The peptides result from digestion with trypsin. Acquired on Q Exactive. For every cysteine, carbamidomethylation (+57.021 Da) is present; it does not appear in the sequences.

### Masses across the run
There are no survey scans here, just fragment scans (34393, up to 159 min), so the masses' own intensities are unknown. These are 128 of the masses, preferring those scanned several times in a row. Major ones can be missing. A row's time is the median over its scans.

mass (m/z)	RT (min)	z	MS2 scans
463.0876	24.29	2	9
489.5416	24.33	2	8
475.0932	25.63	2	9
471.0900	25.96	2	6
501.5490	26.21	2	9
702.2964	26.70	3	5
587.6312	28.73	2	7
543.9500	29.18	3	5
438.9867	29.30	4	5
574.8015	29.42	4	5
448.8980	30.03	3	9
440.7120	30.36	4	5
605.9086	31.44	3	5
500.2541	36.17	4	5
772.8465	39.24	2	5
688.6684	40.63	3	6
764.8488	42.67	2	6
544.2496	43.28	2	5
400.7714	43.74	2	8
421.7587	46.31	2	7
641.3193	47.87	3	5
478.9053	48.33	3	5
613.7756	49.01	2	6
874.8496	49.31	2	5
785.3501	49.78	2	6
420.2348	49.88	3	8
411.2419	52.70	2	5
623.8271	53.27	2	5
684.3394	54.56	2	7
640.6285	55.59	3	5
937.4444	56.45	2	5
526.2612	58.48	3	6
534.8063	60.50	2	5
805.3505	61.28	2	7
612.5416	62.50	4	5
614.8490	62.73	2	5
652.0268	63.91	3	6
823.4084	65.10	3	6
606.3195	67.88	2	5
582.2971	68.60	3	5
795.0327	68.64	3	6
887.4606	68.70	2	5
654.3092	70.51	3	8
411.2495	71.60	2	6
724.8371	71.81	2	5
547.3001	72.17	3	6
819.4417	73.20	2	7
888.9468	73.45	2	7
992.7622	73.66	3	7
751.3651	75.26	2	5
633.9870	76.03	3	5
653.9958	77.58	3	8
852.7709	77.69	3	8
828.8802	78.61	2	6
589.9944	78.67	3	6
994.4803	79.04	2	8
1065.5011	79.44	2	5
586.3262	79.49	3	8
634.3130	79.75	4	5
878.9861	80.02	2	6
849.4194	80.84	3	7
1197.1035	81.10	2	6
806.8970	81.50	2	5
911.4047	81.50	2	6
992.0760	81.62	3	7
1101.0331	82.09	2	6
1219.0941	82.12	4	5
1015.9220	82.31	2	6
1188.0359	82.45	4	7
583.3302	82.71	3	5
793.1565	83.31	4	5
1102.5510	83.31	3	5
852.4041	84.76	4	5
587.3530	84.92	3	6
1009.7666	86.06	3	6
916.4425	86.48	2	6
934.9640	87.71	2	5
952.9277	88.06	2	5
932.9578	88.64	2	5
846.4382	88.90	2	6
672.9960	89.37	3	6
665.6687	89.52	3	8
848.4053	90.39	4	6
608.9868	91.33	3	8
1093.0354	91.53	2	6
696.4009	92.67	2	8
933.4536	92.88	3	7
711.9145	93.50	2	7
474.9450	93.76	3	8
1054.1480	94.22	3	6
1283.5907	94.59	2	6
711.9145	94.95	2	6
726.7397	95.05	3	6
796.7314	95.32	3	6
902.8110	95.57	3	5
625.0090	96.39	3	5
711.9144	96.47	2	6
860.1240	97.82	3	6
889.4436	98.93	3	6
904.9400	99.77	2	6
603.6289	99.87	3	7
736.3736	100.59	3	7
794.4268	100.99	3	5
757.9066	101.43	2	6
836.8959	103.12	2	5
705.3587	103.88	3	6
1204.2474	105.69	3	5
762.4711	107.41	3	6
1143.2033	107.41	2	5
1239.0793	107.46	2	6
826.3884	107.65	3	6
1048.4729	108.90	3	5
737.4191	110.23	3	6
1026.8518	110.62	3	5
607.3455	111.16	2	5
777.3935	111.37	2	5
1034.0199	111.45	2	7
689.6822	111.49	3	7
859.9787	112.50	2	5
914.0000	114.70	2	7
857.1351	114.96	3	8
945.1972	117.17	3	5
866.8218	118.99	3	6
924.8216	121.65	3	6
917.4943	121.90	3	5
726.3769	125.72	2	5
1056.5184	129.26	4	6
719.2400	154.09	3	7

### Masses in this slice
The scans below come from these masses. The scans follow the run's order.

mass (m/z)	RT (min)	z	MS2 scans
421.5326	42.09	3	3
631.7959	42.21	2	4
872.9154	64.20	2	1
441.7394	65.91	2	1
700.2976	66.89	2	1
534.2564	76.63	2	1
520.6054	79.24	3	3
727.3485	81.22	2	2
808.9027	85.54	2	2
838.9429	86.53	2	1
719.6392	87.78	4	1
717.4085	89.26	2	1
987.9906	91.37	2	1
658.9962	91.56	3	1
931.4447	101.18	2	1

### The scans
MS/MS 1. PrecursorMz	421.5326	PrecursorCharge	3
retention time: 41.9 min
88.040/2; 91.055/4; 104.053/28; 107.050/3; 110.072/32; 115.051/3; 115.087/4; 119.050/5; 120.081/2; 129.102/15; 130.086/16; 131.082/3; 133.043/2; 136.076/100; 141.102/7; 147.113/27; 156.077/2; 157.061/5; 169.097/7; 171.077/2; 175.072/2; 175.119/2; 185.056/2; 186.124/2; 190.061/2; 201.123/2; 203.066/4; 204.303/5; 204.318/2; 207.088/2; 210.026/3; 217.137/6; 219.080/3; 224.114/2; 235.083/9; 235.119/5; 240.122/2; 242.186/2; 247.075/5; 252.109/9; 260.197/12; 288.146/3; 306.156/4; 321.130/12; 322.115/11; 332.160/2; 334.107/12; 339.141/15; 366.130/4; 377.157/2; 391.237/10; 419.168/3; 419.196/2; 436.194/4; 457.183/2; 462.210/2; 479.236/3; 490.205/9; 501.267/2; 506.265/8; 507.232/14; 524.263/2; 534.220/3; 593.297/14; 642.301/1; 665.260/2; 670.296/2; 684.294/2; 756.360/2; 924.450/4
Fragment assignments: [(147.113, "y1"), (260.197, "y2"), (391.237, "y3"), (506.265, "y4"), (593.297, "y5"), (756.360, "y6"), (924.450, "y8"), (339.141, "b3"), (436.194, "b4"), (507.232, "b5"), (670.296, "b6"), (129.102, "y1-H2O"), (130.086, "y1-NH3"), (242.186, "y2-H2O"), (288.146, "y5-H2O²⁺"), (185.056, "b2-NH3"), (321.130, "b3-H2O"), (322.115, "b3-NH3"), (419.168, "b4-NH3"), (490.205, "b5-NH3"), (479.236, "a5"), (642.301, "a6"), (141.102, "internal PA-CO"), (169.097, "internal PA"), (175.072, "internal SD-CO"), (203.066, "internal SD"), (219.080, "internal DM-CO"), (224.114, "internal NH-CO"), (235.119, "internal HP"), (247.075, "internal DM"), (252.109, "internal NH"), (306.156, "internal HPA"), (332.160, "internal PAY"), (334.107, "internal SDM"), (366.130, "internal YSD"), (419.196, "internal PAYS"), (534.220, "internal PAYSD"), (665.260, "internal PAYSDM"), (88.040, "immonium D"), (104.053, "immonium M"), (110.072, "immonium H"), (136.076, "immonium Y")]
Possible peptides:
  SNHPAYSDMIK: 99%

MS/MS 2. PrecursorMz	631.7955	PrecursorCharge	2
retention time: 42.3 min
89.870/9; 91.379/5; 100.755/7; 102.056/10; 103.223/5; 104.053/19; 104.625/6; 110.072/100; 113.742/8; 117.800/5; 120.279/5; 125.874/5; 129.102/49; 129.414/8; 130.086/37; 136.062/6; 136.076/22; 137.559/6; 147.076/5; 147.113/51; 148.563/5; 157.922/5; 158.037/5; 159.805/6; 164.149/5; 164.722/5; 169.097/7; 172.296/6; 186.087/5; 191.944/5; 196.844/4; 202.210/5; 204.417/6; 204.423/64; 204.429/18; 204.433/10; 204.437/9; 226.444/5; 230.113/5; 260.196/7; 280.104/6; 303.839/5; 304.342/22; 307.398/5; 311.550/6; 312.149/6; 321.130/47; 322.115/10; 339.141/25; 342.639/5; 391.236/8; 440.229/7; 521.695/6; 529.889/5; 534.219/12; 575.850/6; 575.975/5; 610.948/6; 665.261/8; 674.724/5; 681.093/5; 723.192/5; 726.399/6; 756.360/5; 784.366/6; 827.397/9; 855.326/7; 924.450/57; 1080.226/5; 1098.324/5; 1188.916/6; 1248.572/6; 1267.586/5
Same neutral mass as scan 1, in a different charge state and at about the same time. Recurring here: scan 1's b3, y1, y2, y3, y6 and y8.
Fragment assignments: [(147.113, "y1"), (260.196, "y2"), (391.236, "y3"), (756.360, "y6"), (827.397, "y7"), (924.450, "y8"), (339.141, "b3"), (129.102, "y1-H2O"), (130.086, "y1-NH3"), (321.130, "b3-H2O"), (322.115, "b3-NH3"), (855.326, "b8-NH3"), (169.097, "internal PA"), (534.219, "internal PAYSD"), (665.261, "internal PAYSDM"), (104.053, "immonium M"), (110.072, "immonium H"), (136.076, "immonium Y")]
Possible peptides:
  SNHPAYSDMIK: 99%

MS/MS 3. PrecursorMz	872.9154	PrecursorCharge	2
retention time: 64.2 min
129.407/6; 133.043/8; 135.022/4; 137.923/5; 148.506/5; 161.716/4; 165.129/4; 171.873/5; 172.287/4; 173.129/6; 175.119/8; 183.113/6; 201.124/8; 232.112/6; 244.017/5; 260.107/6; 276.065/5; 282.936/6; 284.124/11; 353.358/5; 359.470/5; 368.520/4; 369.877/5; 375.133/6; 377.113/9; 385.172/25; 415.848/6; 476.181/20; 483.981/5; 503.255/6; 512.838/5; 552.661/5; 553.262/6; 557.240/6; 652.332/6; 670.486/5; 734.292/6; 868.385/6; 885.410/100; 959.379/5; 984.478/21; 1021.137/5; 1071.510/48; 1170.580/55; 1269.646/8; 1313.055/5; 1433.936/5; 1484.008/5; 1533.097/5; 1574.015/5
Fragment assignments: [(175.119, "y1"), (885.410, "y7"), (984.478, "y8"), (1071.510, "y9"), (1170.580, "y10"), (1269.646, "y11"), (201.124, "b2"), (476.181, "b4"), (868.385, "y7-NH3"), (183.113, "b2-H2O"), (557.240, "b5-H2O"), (173.129, "a2"), (232.112, "internal CV-CO"), (260.107, "internal CV"), (276.065, "internal DC"), (375.133, "internal DCV"), (377.113, "internal TDC"), (133.043, "immonium C(cam)")]
Possible peptides:
  VTDCVVSVPSYYAER: 99%

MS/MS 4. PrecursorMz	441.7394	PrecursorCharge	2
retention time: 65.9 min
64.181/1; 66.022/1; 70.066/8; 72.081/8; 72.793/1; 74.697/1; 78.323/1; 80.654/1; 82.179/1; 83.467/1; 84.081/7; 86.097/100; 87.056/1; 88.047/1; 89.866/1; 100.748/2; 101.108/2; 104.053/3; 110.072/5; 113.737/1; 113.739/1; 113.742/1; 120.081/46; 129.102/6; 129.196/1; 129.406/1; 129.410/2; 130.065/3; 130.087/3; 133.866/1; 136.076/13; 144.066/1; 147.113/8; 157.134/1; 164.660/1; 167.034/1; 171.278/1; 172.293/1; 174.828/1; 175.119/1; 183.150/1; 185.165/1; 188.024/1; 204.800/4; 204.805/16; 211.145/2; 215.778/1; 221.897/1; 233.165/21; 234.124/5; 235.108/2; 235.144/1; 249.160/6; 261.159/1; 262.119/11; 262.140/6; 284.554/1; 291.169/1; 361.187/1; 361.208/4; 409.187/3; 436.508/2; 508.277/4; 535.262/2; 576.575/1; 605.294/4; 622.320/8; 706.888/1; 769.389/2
Fragment assignments: [(147.113, "y1"), (262.140, "y2"), (361.208, "y3"), (508.277, "y4"), (622.320, "y5"), (769.389, "y6"), (261.159, "b2"), (129.102, "y1-H2O"), (130.087, "y1-NH3"), (605.294, "y5-NH3"), (233.165, "a2"), (234.124, "internal FN-CO"), (262.119, "internal FN"), (361.187, "internal NFV"), (409.187, "internal FNF"), (72.081, "immonium V"), (84.081, "immonium K-NH3"), (86.097, "immonium L/I"), (87.056, "immonium N"), (101.108, "immonium K"), (120.081, "immonium F")]
Possible peptides:
  LFNFVDK: 95%

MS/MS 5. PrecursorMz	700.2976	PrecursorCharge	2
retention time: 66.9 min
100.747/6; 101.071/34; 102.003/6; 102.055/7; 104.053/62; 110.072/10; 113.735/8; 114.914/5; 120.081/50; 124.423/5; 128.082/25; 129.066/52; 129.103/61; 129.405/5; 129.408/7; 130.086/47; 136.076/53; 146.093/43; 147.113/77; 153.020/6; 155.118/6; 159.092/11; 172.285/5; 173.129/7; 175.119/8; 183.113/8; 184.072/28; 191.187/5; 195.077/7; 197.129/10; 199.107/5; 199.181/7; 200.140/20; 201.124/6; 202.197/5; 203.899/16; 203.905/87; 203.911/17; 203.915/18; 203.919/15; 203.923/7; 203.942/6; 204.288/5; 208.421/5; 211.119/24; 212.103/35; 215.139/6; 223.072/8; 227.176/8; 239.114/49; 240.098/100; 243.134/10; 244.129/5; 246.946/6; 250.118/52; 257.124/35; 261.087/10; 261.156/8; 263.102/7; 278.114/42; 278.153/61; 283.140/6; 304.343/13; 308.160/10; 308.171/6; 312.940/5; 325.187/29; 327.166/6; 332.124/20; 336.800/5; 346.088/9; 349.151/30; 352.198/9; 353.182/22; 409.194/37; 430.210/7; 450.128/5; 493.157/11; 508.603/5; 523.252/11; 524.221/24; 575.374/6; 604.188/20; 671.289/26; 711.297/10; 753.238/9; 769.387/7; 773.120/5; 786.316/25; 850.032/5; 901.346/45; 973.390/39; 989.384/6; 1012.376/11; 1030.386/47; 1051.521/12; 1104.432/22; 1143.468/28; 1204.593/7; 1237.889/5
Fragment assignments: [(147.113, "y1"), (278.153, "y2"), (409.194, "y3"), (524.221, "y4"), (671.289, "y5"), (786.316, "y6"), (901.346, "y7"), (1030.386, "y8"), (1143.468, "y9"), (257.124, "b2"), (129.103, "y1-H2O"), (130.086, "y1-NH3"), (1012.376, "y8-H2O"), (239.114, "b2-H2O"), (240.098, "b2-NH3"), (352.198, "b3-H2O"), (353.182, "b3-NH3"), (711.297, "b6-H2O"), (973.390, "b8-H2O"), (1104.432, "b9-H2O"), (101.071, "a1"), (215.139, "internal IE-CO"), (243.134, "internal IE"), (263.102, "internal DF"), (493.157, "internal DDFD"), (102.055, "immonium E"), (104.053, "immonium M"), (120.081, "immonium F")]
Possible peptides:
  QQIEDDFDMMK: 99%

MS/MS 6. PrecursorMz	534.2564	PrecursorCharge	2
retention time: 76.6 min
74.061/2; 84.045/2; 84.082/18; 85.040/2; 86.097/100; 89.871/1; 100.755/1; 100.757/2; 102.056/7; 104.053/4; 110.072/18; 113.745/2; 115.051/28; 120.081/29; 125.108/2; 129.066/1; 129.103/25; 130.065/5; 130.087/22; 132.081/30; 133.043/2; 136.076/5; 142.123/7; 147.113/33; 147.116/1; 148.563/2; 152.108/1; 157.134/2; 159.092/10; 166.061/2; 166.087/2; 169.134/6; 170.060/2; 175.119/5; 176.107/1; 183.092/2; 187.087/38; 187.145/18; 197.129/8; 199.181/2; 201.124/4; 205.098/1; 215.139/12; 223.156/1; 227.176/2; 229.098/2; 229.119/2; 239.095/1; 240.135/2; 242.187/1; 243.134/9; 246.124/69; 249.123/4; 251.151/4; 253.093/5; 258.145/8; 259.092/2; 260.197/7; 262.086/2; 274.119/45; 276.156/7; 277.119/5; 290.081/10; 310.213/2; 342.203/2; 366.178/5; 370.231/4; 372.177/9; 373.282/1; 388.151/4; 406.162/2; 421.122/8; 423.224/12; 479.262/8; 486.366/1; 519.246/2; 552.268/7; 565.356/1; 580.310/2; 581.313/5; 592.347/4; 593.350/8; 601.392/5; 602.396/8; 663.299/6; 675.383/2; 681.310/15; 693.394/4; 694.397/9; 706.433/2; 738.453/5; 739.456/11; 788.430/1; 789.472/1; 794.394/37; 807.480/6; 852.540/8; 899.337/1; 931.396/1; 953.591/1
Fragment assignments: [(147.113, "y1"), (276.156, "y2"), (423.224, "y3"), (552.268, "y4"), (681.310, "y5"), (794.394, "y6"), (274.119, "b2"), (129.103, "y1-H2O"), (130.087, "y1-NH3"), (258.145, "y2-H2O"), (663.299, "y5-H2O"), (246.124, "a2"), (215.139, "internal LE-CO"), (243.134, "internal LE"), (249.123, "internal EF-CO"), (259.092, "internal EE"), (277.119, "internal EF"), (372.177, "internal LEE"), (388.151, "internal EEF-H2O"), (406.162, "internal EEF"), (519.246, "internal LEEF"), (84.045, "immonium E-H2O"), (84.082, "immonium K-NH3"), (86.097, "immonium L/I"), (102.056, "immonium E"), (120.081, "immonium F"), (159.092, "immonium W")]
Possible peptides:
  SWLEEFEK: 99%

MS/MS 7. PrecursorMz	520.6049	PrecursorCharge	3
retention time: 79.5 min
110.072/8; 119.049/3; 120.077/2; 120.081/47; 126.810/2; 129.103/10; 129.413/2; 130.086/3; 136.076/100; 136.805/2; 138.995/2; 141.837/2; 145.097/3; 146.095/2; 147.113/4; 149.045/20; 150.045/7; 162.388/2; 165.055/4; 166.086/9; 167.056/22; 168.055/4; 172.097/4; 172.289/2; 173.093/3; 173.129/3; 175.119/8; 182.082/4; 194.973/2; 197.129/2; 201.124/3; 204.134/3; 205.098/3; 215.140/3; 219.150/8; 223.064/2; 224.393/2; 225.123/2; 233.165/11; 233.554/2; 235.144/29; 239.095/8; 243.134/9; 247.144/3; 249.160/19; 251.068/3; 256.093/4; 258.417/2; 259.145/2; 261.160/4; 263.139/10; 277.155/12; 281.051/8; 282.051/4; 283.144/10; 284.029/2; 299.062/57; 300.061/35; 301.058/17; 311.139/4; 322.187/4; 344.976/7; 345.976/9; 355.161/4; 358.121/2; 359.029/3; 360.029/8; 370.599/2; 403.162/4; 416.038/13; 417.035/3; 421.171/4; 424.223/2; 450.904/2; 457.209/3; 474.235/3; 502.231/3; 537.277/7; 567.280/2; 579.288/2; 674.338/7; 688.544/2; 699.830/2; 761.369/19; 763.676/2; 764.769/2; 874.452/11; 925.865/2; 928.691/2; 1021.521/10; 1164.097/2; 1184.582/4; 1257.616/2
Fragment assignments: [(175.119, "y1"), (322.187, "y2"), (537.277, "y4"), (674.338, "y5"), (761.369, "y6"), (874.452, "y7"), (1021.521, "y8"), (1184.582, "y9"), (263.139, "b2"), (235.144, "a2"), (424.223, "internal IYF"), (110.072, "immonium H"), (120.081, "immonium F"), (136.076, "immonium Y")]
Possible peptides:
  VYIYFLSHNTFR: 99%

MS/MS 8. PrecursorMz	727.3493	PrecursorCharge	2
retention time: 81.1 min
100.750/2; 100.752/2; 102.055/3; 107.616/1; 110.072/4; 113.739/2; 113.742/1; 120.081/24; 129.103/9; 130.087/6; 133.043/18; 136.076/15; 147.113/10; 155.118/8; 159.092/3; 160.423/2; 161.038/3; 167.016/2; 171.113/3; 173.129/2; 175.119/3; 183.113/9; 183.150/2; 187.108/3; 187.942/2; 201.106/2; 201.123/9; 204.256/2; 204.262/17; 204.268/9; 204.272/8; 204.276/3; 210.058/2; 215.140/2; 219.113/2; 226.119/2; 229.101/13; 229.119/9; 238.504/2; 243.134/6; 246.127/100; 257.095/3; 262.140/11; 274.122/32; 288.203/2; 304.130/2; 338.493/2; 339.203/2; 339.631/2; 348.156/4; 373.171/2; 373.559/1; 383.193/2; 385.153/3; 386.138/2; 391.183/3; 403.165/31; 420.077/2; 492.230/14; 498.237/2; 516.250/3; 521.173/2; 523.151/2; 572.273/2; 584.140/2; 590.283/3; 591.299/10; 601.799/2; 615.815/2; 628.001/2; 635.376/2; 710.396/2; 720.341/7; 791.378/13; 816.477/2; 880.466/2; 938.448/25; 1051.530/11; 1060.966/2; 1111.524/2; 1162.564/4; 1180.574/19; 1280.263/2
Fragment assignments: none
Possible peptides: unidentified

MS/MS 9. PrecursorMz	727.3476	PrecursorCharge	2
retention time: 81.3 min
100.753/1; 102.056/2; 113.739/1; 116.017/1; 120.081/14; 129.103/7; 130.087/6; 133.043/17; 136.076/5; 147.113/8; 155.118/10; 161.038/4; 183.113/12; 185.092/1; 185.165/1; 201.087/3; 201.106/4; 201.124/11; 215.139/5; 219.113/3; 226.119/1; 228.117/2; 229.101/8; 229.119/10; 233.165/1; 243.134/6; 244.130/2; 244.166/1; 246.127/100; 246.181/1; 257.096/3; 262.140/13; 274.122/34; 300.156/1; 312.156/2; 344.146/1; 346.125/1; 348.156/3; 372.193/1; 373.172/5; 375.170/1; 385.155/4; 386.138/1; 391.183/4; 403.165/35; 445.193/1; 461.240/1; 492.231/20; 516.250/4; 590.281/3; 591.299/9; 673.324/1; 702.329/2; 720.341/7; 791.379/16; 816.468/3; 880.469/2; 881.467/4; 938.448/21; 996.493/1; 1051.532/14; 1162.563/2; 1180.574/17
Fragment assignments: none
Possible peptides: no confident match

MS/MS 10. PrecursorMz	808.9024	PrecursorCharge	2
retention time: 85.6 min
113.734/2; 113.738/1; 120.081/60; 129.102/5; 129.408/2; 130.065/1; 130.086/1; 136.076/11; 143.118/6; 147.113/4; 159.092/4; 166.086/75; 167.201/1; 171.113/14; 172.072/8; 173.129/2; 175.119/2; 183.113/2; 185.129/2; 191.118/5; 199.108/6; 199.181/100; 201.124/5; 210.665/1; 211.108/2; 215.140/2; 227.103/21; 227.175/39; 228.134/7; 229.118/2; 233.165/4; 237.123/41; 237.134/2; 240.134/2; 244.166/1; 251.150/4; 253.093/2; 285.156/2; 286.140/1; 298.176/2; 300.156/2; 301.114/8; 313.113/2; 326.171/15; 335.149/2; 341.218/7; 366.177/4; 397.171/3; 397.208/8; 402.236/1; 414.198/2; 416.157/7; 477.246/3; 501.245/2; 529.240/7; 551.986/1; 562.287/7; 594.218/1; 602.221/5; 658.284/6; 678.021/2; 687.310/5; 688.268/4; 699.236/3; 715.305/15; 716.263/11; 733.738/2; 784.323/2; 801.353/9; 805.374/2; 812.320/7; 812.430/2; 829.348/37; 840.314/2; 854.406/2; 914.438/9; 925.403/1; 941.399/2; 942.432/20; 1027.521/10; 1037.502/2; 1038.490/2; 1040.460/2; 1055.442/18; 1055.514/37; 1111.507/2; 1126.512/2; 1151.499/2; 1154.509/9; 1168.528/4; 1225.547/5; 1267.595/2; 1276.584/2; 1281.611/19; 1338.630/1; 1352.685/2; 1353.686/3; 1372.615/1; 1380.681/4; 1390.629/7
Fragment assignments: [(166.086, "y1"), (237.123, "y2"), (562.287, "y5"), (812.430, "y7"), (1276.584, "y11"), (1390.629, "y12"), (227.175, "b2"), (341.218, "b3"), (805.374, "b7"), (942.432, "b8"), (1055.514, "b9"), (1281.611, "b11"), (1380.681, "b12"), (1372.615, "y12-H2O"), (687.310, "y12-NH3²⁺"), (925.403, "b8-NH3"), (1037.502, "b9-H2O"), (1038.490, "b9-NH3"), (199.181, "a2"), (914.438, "a8"), (1027.521, "a9"), (1352.685, "a12"), (143.118, "internal VA-CO"), (171.113, "internal VA"), (172.072, "internal NG"), (199.108, "internal PE-CO"), (201.124, "internal EV-CO"), (211.108, "internal EV-H2O"), (227.103, "internal PE"), (228.134, "internal LN"), (229.118, "internal EV"), (251.150, "internal HL"), (253.093, "internal DH"), (285.156, "internal LNG"), (300.156, "internal EVA"), (301.114, "internal NGE"), (326.171, "internal PEV"), (366.177, "internal DHL"), (397.208, "internal PEVA"), (414.198, "internal LNGE"), (416.157, "internal YDH"), (477.246, "internal HLPE"), (529.240, "internal YDHL"), (120.081, "immonium F"), (136.076, "immonium Y")]
Possible peptides:
  ILNGEYDHLPEVAF: 99%

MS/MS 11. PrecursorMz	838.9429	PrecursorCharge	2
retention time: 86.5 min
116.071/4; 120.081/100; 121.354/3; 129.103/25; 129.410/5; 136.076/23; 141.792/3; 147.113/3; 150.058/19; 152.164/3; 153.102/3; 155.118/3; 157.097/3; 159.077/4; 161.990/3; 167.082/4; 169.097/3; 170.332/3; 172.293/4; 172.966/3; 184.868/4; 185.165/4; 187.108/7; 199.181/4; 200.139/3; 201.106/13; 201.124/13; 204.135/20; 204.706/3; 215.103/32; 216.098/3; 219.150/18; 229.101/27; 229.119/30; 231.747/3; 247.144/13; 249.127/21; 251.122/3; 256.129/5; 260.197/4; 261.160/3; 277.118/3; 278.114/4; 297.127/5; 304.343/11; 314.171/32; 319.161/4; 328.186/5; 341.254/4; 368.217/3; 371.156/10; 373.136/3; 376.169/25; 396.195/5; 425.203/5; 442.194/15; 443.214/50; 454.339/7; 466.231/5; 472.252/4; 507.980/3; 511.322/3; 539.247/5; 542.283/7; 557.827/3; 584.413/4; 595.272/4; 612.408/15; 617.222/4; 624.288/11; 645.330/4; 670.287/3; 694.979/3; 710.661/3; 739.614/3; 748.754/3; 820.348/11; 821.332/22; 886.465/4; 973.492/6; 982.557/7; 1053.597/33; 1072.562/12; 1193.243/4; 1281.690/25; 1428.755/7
Fragment assignments: [(150.058, "y1"), (249.127, "y2"), (396.195, "y3"), (624.288, "y5"), (341.254, "b3"), (454.339, "b4"), (612.408, "b6"), (982.557, "b10"), (1053.597, "b11"), (1281.690, "b13"), (1428.755, "b14"), (584.413, "a6"), (256.129, "internal SAP"), (371.156, "internal PSAD"), (376.169, "internal PMF"), (442.194, "internal PSADA"), (539.247, "internal PSADAP"), (120.081, "immonium F")]
Possible peptides:
  KVIISAPSADAPMFVM: 99%

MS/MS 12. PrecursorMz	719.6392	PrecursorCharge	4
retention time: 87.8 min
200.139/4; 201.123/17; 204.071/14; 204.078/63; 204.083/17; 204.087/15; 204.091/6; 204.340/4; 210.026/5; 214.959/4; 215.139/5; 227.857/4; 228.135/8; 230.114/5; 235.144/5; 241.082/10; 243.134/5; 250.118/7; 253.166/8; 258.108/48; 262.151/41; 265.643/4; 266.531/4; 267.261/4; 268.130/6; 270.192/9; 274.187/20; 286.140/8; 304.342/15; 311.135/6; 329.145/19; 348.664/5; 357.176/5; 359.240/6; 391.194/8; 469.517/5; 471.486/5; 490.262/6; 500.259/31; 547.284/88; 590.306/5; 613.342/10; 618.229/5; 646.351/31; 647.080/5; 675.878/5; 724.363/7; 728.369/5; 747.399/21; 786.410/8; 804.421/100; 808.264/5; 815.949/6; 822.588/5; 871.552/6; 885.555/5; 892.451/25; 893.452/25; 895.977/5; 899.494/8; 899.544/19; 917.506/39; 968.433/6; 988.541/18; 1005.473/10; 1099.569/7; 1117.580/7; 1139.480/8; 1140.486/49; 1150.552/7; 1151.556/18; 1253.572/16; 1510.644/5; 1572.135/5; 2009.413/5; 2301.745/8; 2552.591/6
Fragment assignments: [(262.151, "y2"), (391.194, "y3"), (490.262, "y4"), (547.284, "y5"), (646.351, "y6"), (747.399, "y7"), (804.421, "y8"), (917.506, "y9"), (988.541, "y10"), (1117.580, "y11"), (270.192, "b2"), (899.544, "b8"), (815.949, "b15²⁺"), (786.410, "y8-H2O"), (899.494, "y9-H2O"), (1099.569, "y11-H2O"), (253.166, "b2-NH3"), (675.878, "b13-H2O²⁺"), (871.552, "a8"), (268.130, "internal SPT-H2O"), (286.140, "internal SPT"), (311.135, "internal QEA-H2O"), (329.145, "internal QEA"), (357.176, "internal VQE")]
Possible peptides:
  IRKPSVFAPSPTSYVQEALGTVGVESR: 99%

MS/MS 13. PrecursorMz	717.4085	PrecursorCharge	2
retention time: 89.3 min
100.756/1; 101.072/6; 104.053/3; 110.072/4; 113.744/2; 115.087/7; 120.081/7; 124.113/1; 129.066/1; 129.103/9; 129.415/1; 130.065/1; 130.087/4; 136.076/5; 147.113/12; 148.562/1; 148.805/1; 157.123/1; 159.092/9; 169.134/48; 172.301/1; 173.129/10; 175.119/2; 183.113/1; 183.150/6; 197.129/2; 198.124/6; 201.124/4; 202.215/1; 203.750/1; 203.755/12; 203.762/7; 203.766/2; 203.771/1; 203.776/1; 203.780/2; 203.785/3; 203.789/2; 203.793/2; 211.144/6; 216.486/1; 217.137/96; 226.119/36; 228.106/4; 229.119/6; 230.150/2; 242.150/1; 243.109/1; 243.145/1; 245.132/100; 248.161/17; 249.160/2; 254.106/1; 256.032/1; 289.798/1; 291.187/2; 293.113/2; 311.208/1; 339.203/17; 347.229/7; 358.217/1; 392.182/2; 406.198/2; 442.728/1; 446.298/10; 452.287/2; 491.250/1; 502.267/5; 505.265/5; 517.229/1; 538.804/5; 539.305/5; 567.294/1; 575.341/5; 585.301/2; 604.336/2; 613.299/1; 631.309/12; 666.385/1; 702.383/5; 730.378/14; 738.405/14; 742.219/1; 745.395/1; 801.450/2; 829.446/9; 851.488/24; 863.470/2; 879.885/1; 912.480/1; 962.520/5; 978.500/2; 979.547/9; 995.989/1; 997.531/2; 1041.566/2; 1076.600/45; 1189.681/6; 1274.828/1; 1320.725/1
Fragment assignments: [(147.113, "y1"), (248.161, "y2"), (347.229, "y3"), (446.298, "y4"), (575.341, "y5"), (738.405, "y6"), (851.488, "y7"), (979.547, "y8"), (1076.600, "y9"), (538.804, "y9²⁺"), (1189.681, "y10"), (1320.725, "y11"), (245.132, "b2"), (358.217, "b3"), (129.103, "y1-H2O"), (130.087, "y1-NH3"), (230.150, "y2-H2O"), (962.520, "y8-NH3"), (217.137, "a2"), (173.129, "internal VT-CO"), (183.113, "internal VT-H2O"), (183.150, "internal LP-CO"), (198.124, "internal PQ-CO"), (201.124, "internal VT"), (211.144, "internal LP"), (226.119, "internal PQ"), (229.119, "internal EV"), (242.150, "internal QL"), (293.113, "internal YE"), (339.203, "internal LPQ"), (392.182, "internal YEV"), (406.198, "internal LYE"), (452.287, "internal LPQL"), (491.250, "internal YEVV"), (502.267, "internal PQLY"), (505.265, "internal LYEV"), (631.309, "internal PQLYE"), (730.378, "internal PQLYEV"), (101.072, "immonium Q"), (104.053, "immonium M"), (136.076, "immonium Y"), (539.305, "y9²⁺ 13C")]
Possible peptides:
  IMLPQLYEVVTK: 99%

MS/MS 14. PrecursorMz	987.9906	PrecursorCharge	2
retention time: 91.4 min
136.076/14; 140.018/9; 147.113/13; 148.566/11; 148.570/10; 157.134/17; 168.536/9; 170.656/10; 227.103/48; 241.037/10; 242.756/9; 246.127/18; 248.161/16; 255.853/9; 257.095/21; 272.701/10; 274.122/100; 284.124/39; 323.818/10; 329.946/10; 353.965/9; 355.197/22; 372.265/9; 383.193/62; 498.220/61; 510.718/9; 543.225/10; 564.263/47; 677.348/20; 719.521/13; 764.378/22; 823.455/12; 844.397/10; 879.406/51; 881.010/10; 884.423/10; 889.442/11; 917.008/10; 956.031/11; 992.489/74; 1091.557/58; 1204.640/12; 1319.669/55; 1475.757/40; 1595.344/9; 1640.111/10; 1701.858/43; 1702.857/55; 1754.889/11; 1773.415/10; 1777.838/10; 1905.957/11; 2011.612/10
Fragment assignments: [(147.113, "y1"), (248.161, "y2"), (564.263, "y6"), (677.348, "y7"), (764.378, "y8"), (879.406, "y9"), (992.489, "y10"), (1091.557, "y11"), (1204.640, "y12"), (1319.669, "y13"), (1475.757, "y15"), (1701.858, "y17"), (274.122, "b2"), (884.423, "b8"), (246.127, "a2"), (227.103, "internal PE"), (284.124, "internal PEG"), (383.193, "internal PEGV"), (498.220, "internal PEGVD"), (1702.857, "y17 13C")]
Possible peptides:
  ICPEGVDIVLDSLGGSDTK: 99%

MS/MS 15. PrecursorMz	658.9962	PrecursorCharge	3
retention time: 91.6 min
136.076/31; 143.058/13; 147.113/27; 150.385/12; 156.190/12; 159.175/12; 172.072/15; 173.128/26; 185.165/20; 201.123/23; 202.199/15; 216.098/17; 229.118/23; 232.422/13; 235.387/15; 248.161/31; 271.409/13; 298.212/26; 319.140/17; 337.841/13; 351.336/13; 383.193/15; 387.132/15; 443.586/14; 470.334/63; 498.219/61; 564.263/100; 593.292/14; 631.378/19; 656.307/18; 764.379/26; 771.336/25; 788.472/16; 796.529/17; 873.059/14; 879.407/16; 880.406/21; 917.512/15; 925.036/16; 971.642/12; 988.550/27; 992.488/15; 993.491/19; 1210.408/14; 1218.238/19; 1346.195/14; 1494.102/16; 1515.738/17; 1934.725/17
Same neutral mass as scan 14, at another charge and at about the same time. Shared peaks include that scan's y1, y2, y6, y8, y9 and y10.
Fragment assignments: [(147.113, "y1"), (248.161, "y2"), (564.263, "y6"), (764.379, "y8"), (879.407, "y9"), (992.488, "y10"), (656.307, "b6"), (771.336, "b7"), (383.193, "internal PEGV"), (387.132, "internal CPE"), (498.219, "internal PEGVD")]
Possible peptides:
  ICPEGVDIVLDSLGGSDTK: 90%

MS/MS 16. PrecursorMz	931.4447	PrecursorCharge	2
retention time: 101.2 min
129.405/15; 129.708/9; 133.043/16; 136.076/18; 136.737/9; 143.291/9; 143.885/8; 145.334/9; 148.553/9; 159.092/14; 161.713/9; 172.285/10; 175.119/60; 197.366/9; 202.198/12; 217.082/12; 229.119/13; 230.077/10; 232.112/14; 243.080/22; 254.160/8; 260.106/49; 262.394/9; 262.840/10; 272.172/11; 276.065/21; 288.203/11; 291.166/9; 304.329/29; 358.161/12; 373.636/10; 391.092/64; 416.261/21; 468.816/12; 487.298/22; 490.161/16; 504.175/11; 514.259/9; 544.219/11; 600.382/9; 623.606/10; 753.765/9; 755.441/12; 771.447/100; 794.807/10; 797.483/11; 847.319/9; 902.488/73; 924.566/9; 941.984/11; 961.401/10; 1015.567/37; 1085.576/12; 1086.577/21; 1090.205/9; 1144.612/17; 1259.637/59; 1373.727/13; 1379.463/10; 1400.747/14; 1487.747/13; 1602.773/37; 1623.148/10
Fragment assignments: [(175.119, "y1"), (288.203, "y2"), (416.261, "y3"), (487.298, "y4"), (600.382, "y5"), (771.447, "y7"), (902.488, "y8"), (1015.567, "y9"), (1144.612, "y10"), (1259.637, "y11"), (1487.747, "y13"), (1602.773, "y14"), (260.106, "b2"), (490.161, "b4"), (847.319, "b7"), (232.112, "a2"), (229.119, "internal DL"), (276.065, "internal CD"), (358.161, "internal LDE"), (391.092, "internal CDD"), (504.175, "internal CDDL"), (133.043, "immonium C(cam)")]
Possible peptides:
  VCDDLDELMGNLAQLR: 99%

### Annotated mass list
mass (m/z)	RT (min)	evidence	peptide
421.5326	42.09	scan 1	SNHPAYSDMIK
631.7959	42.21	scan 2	SNHPAYSDMIK
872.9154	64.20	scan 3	VTDCVVSVPSYYAER
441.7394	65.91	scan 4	LFNFVDK
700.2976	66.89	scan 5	QQIEDDFDMMK
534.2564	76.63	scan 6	SWLEEFEK
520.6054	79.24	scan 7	VYIYFLSHNTFR
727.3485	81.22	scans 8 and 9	unassigned
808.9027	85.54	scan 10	ILNGEYDHLPEVAF
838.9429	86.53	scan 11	KVIISAPSADAPMFVM
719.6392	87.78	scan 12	IRKPSVFAPSPTSYVQEALGTVGVESR
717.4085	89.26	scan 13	IMLPQLYEVVTK
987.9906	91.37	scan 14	ICPEGVDIVLDSLGGSDTK
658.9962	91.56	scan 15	ICPEGVDIVLDSLGGSDTK
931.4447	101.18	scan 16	VCDDLDELMGNLAQLR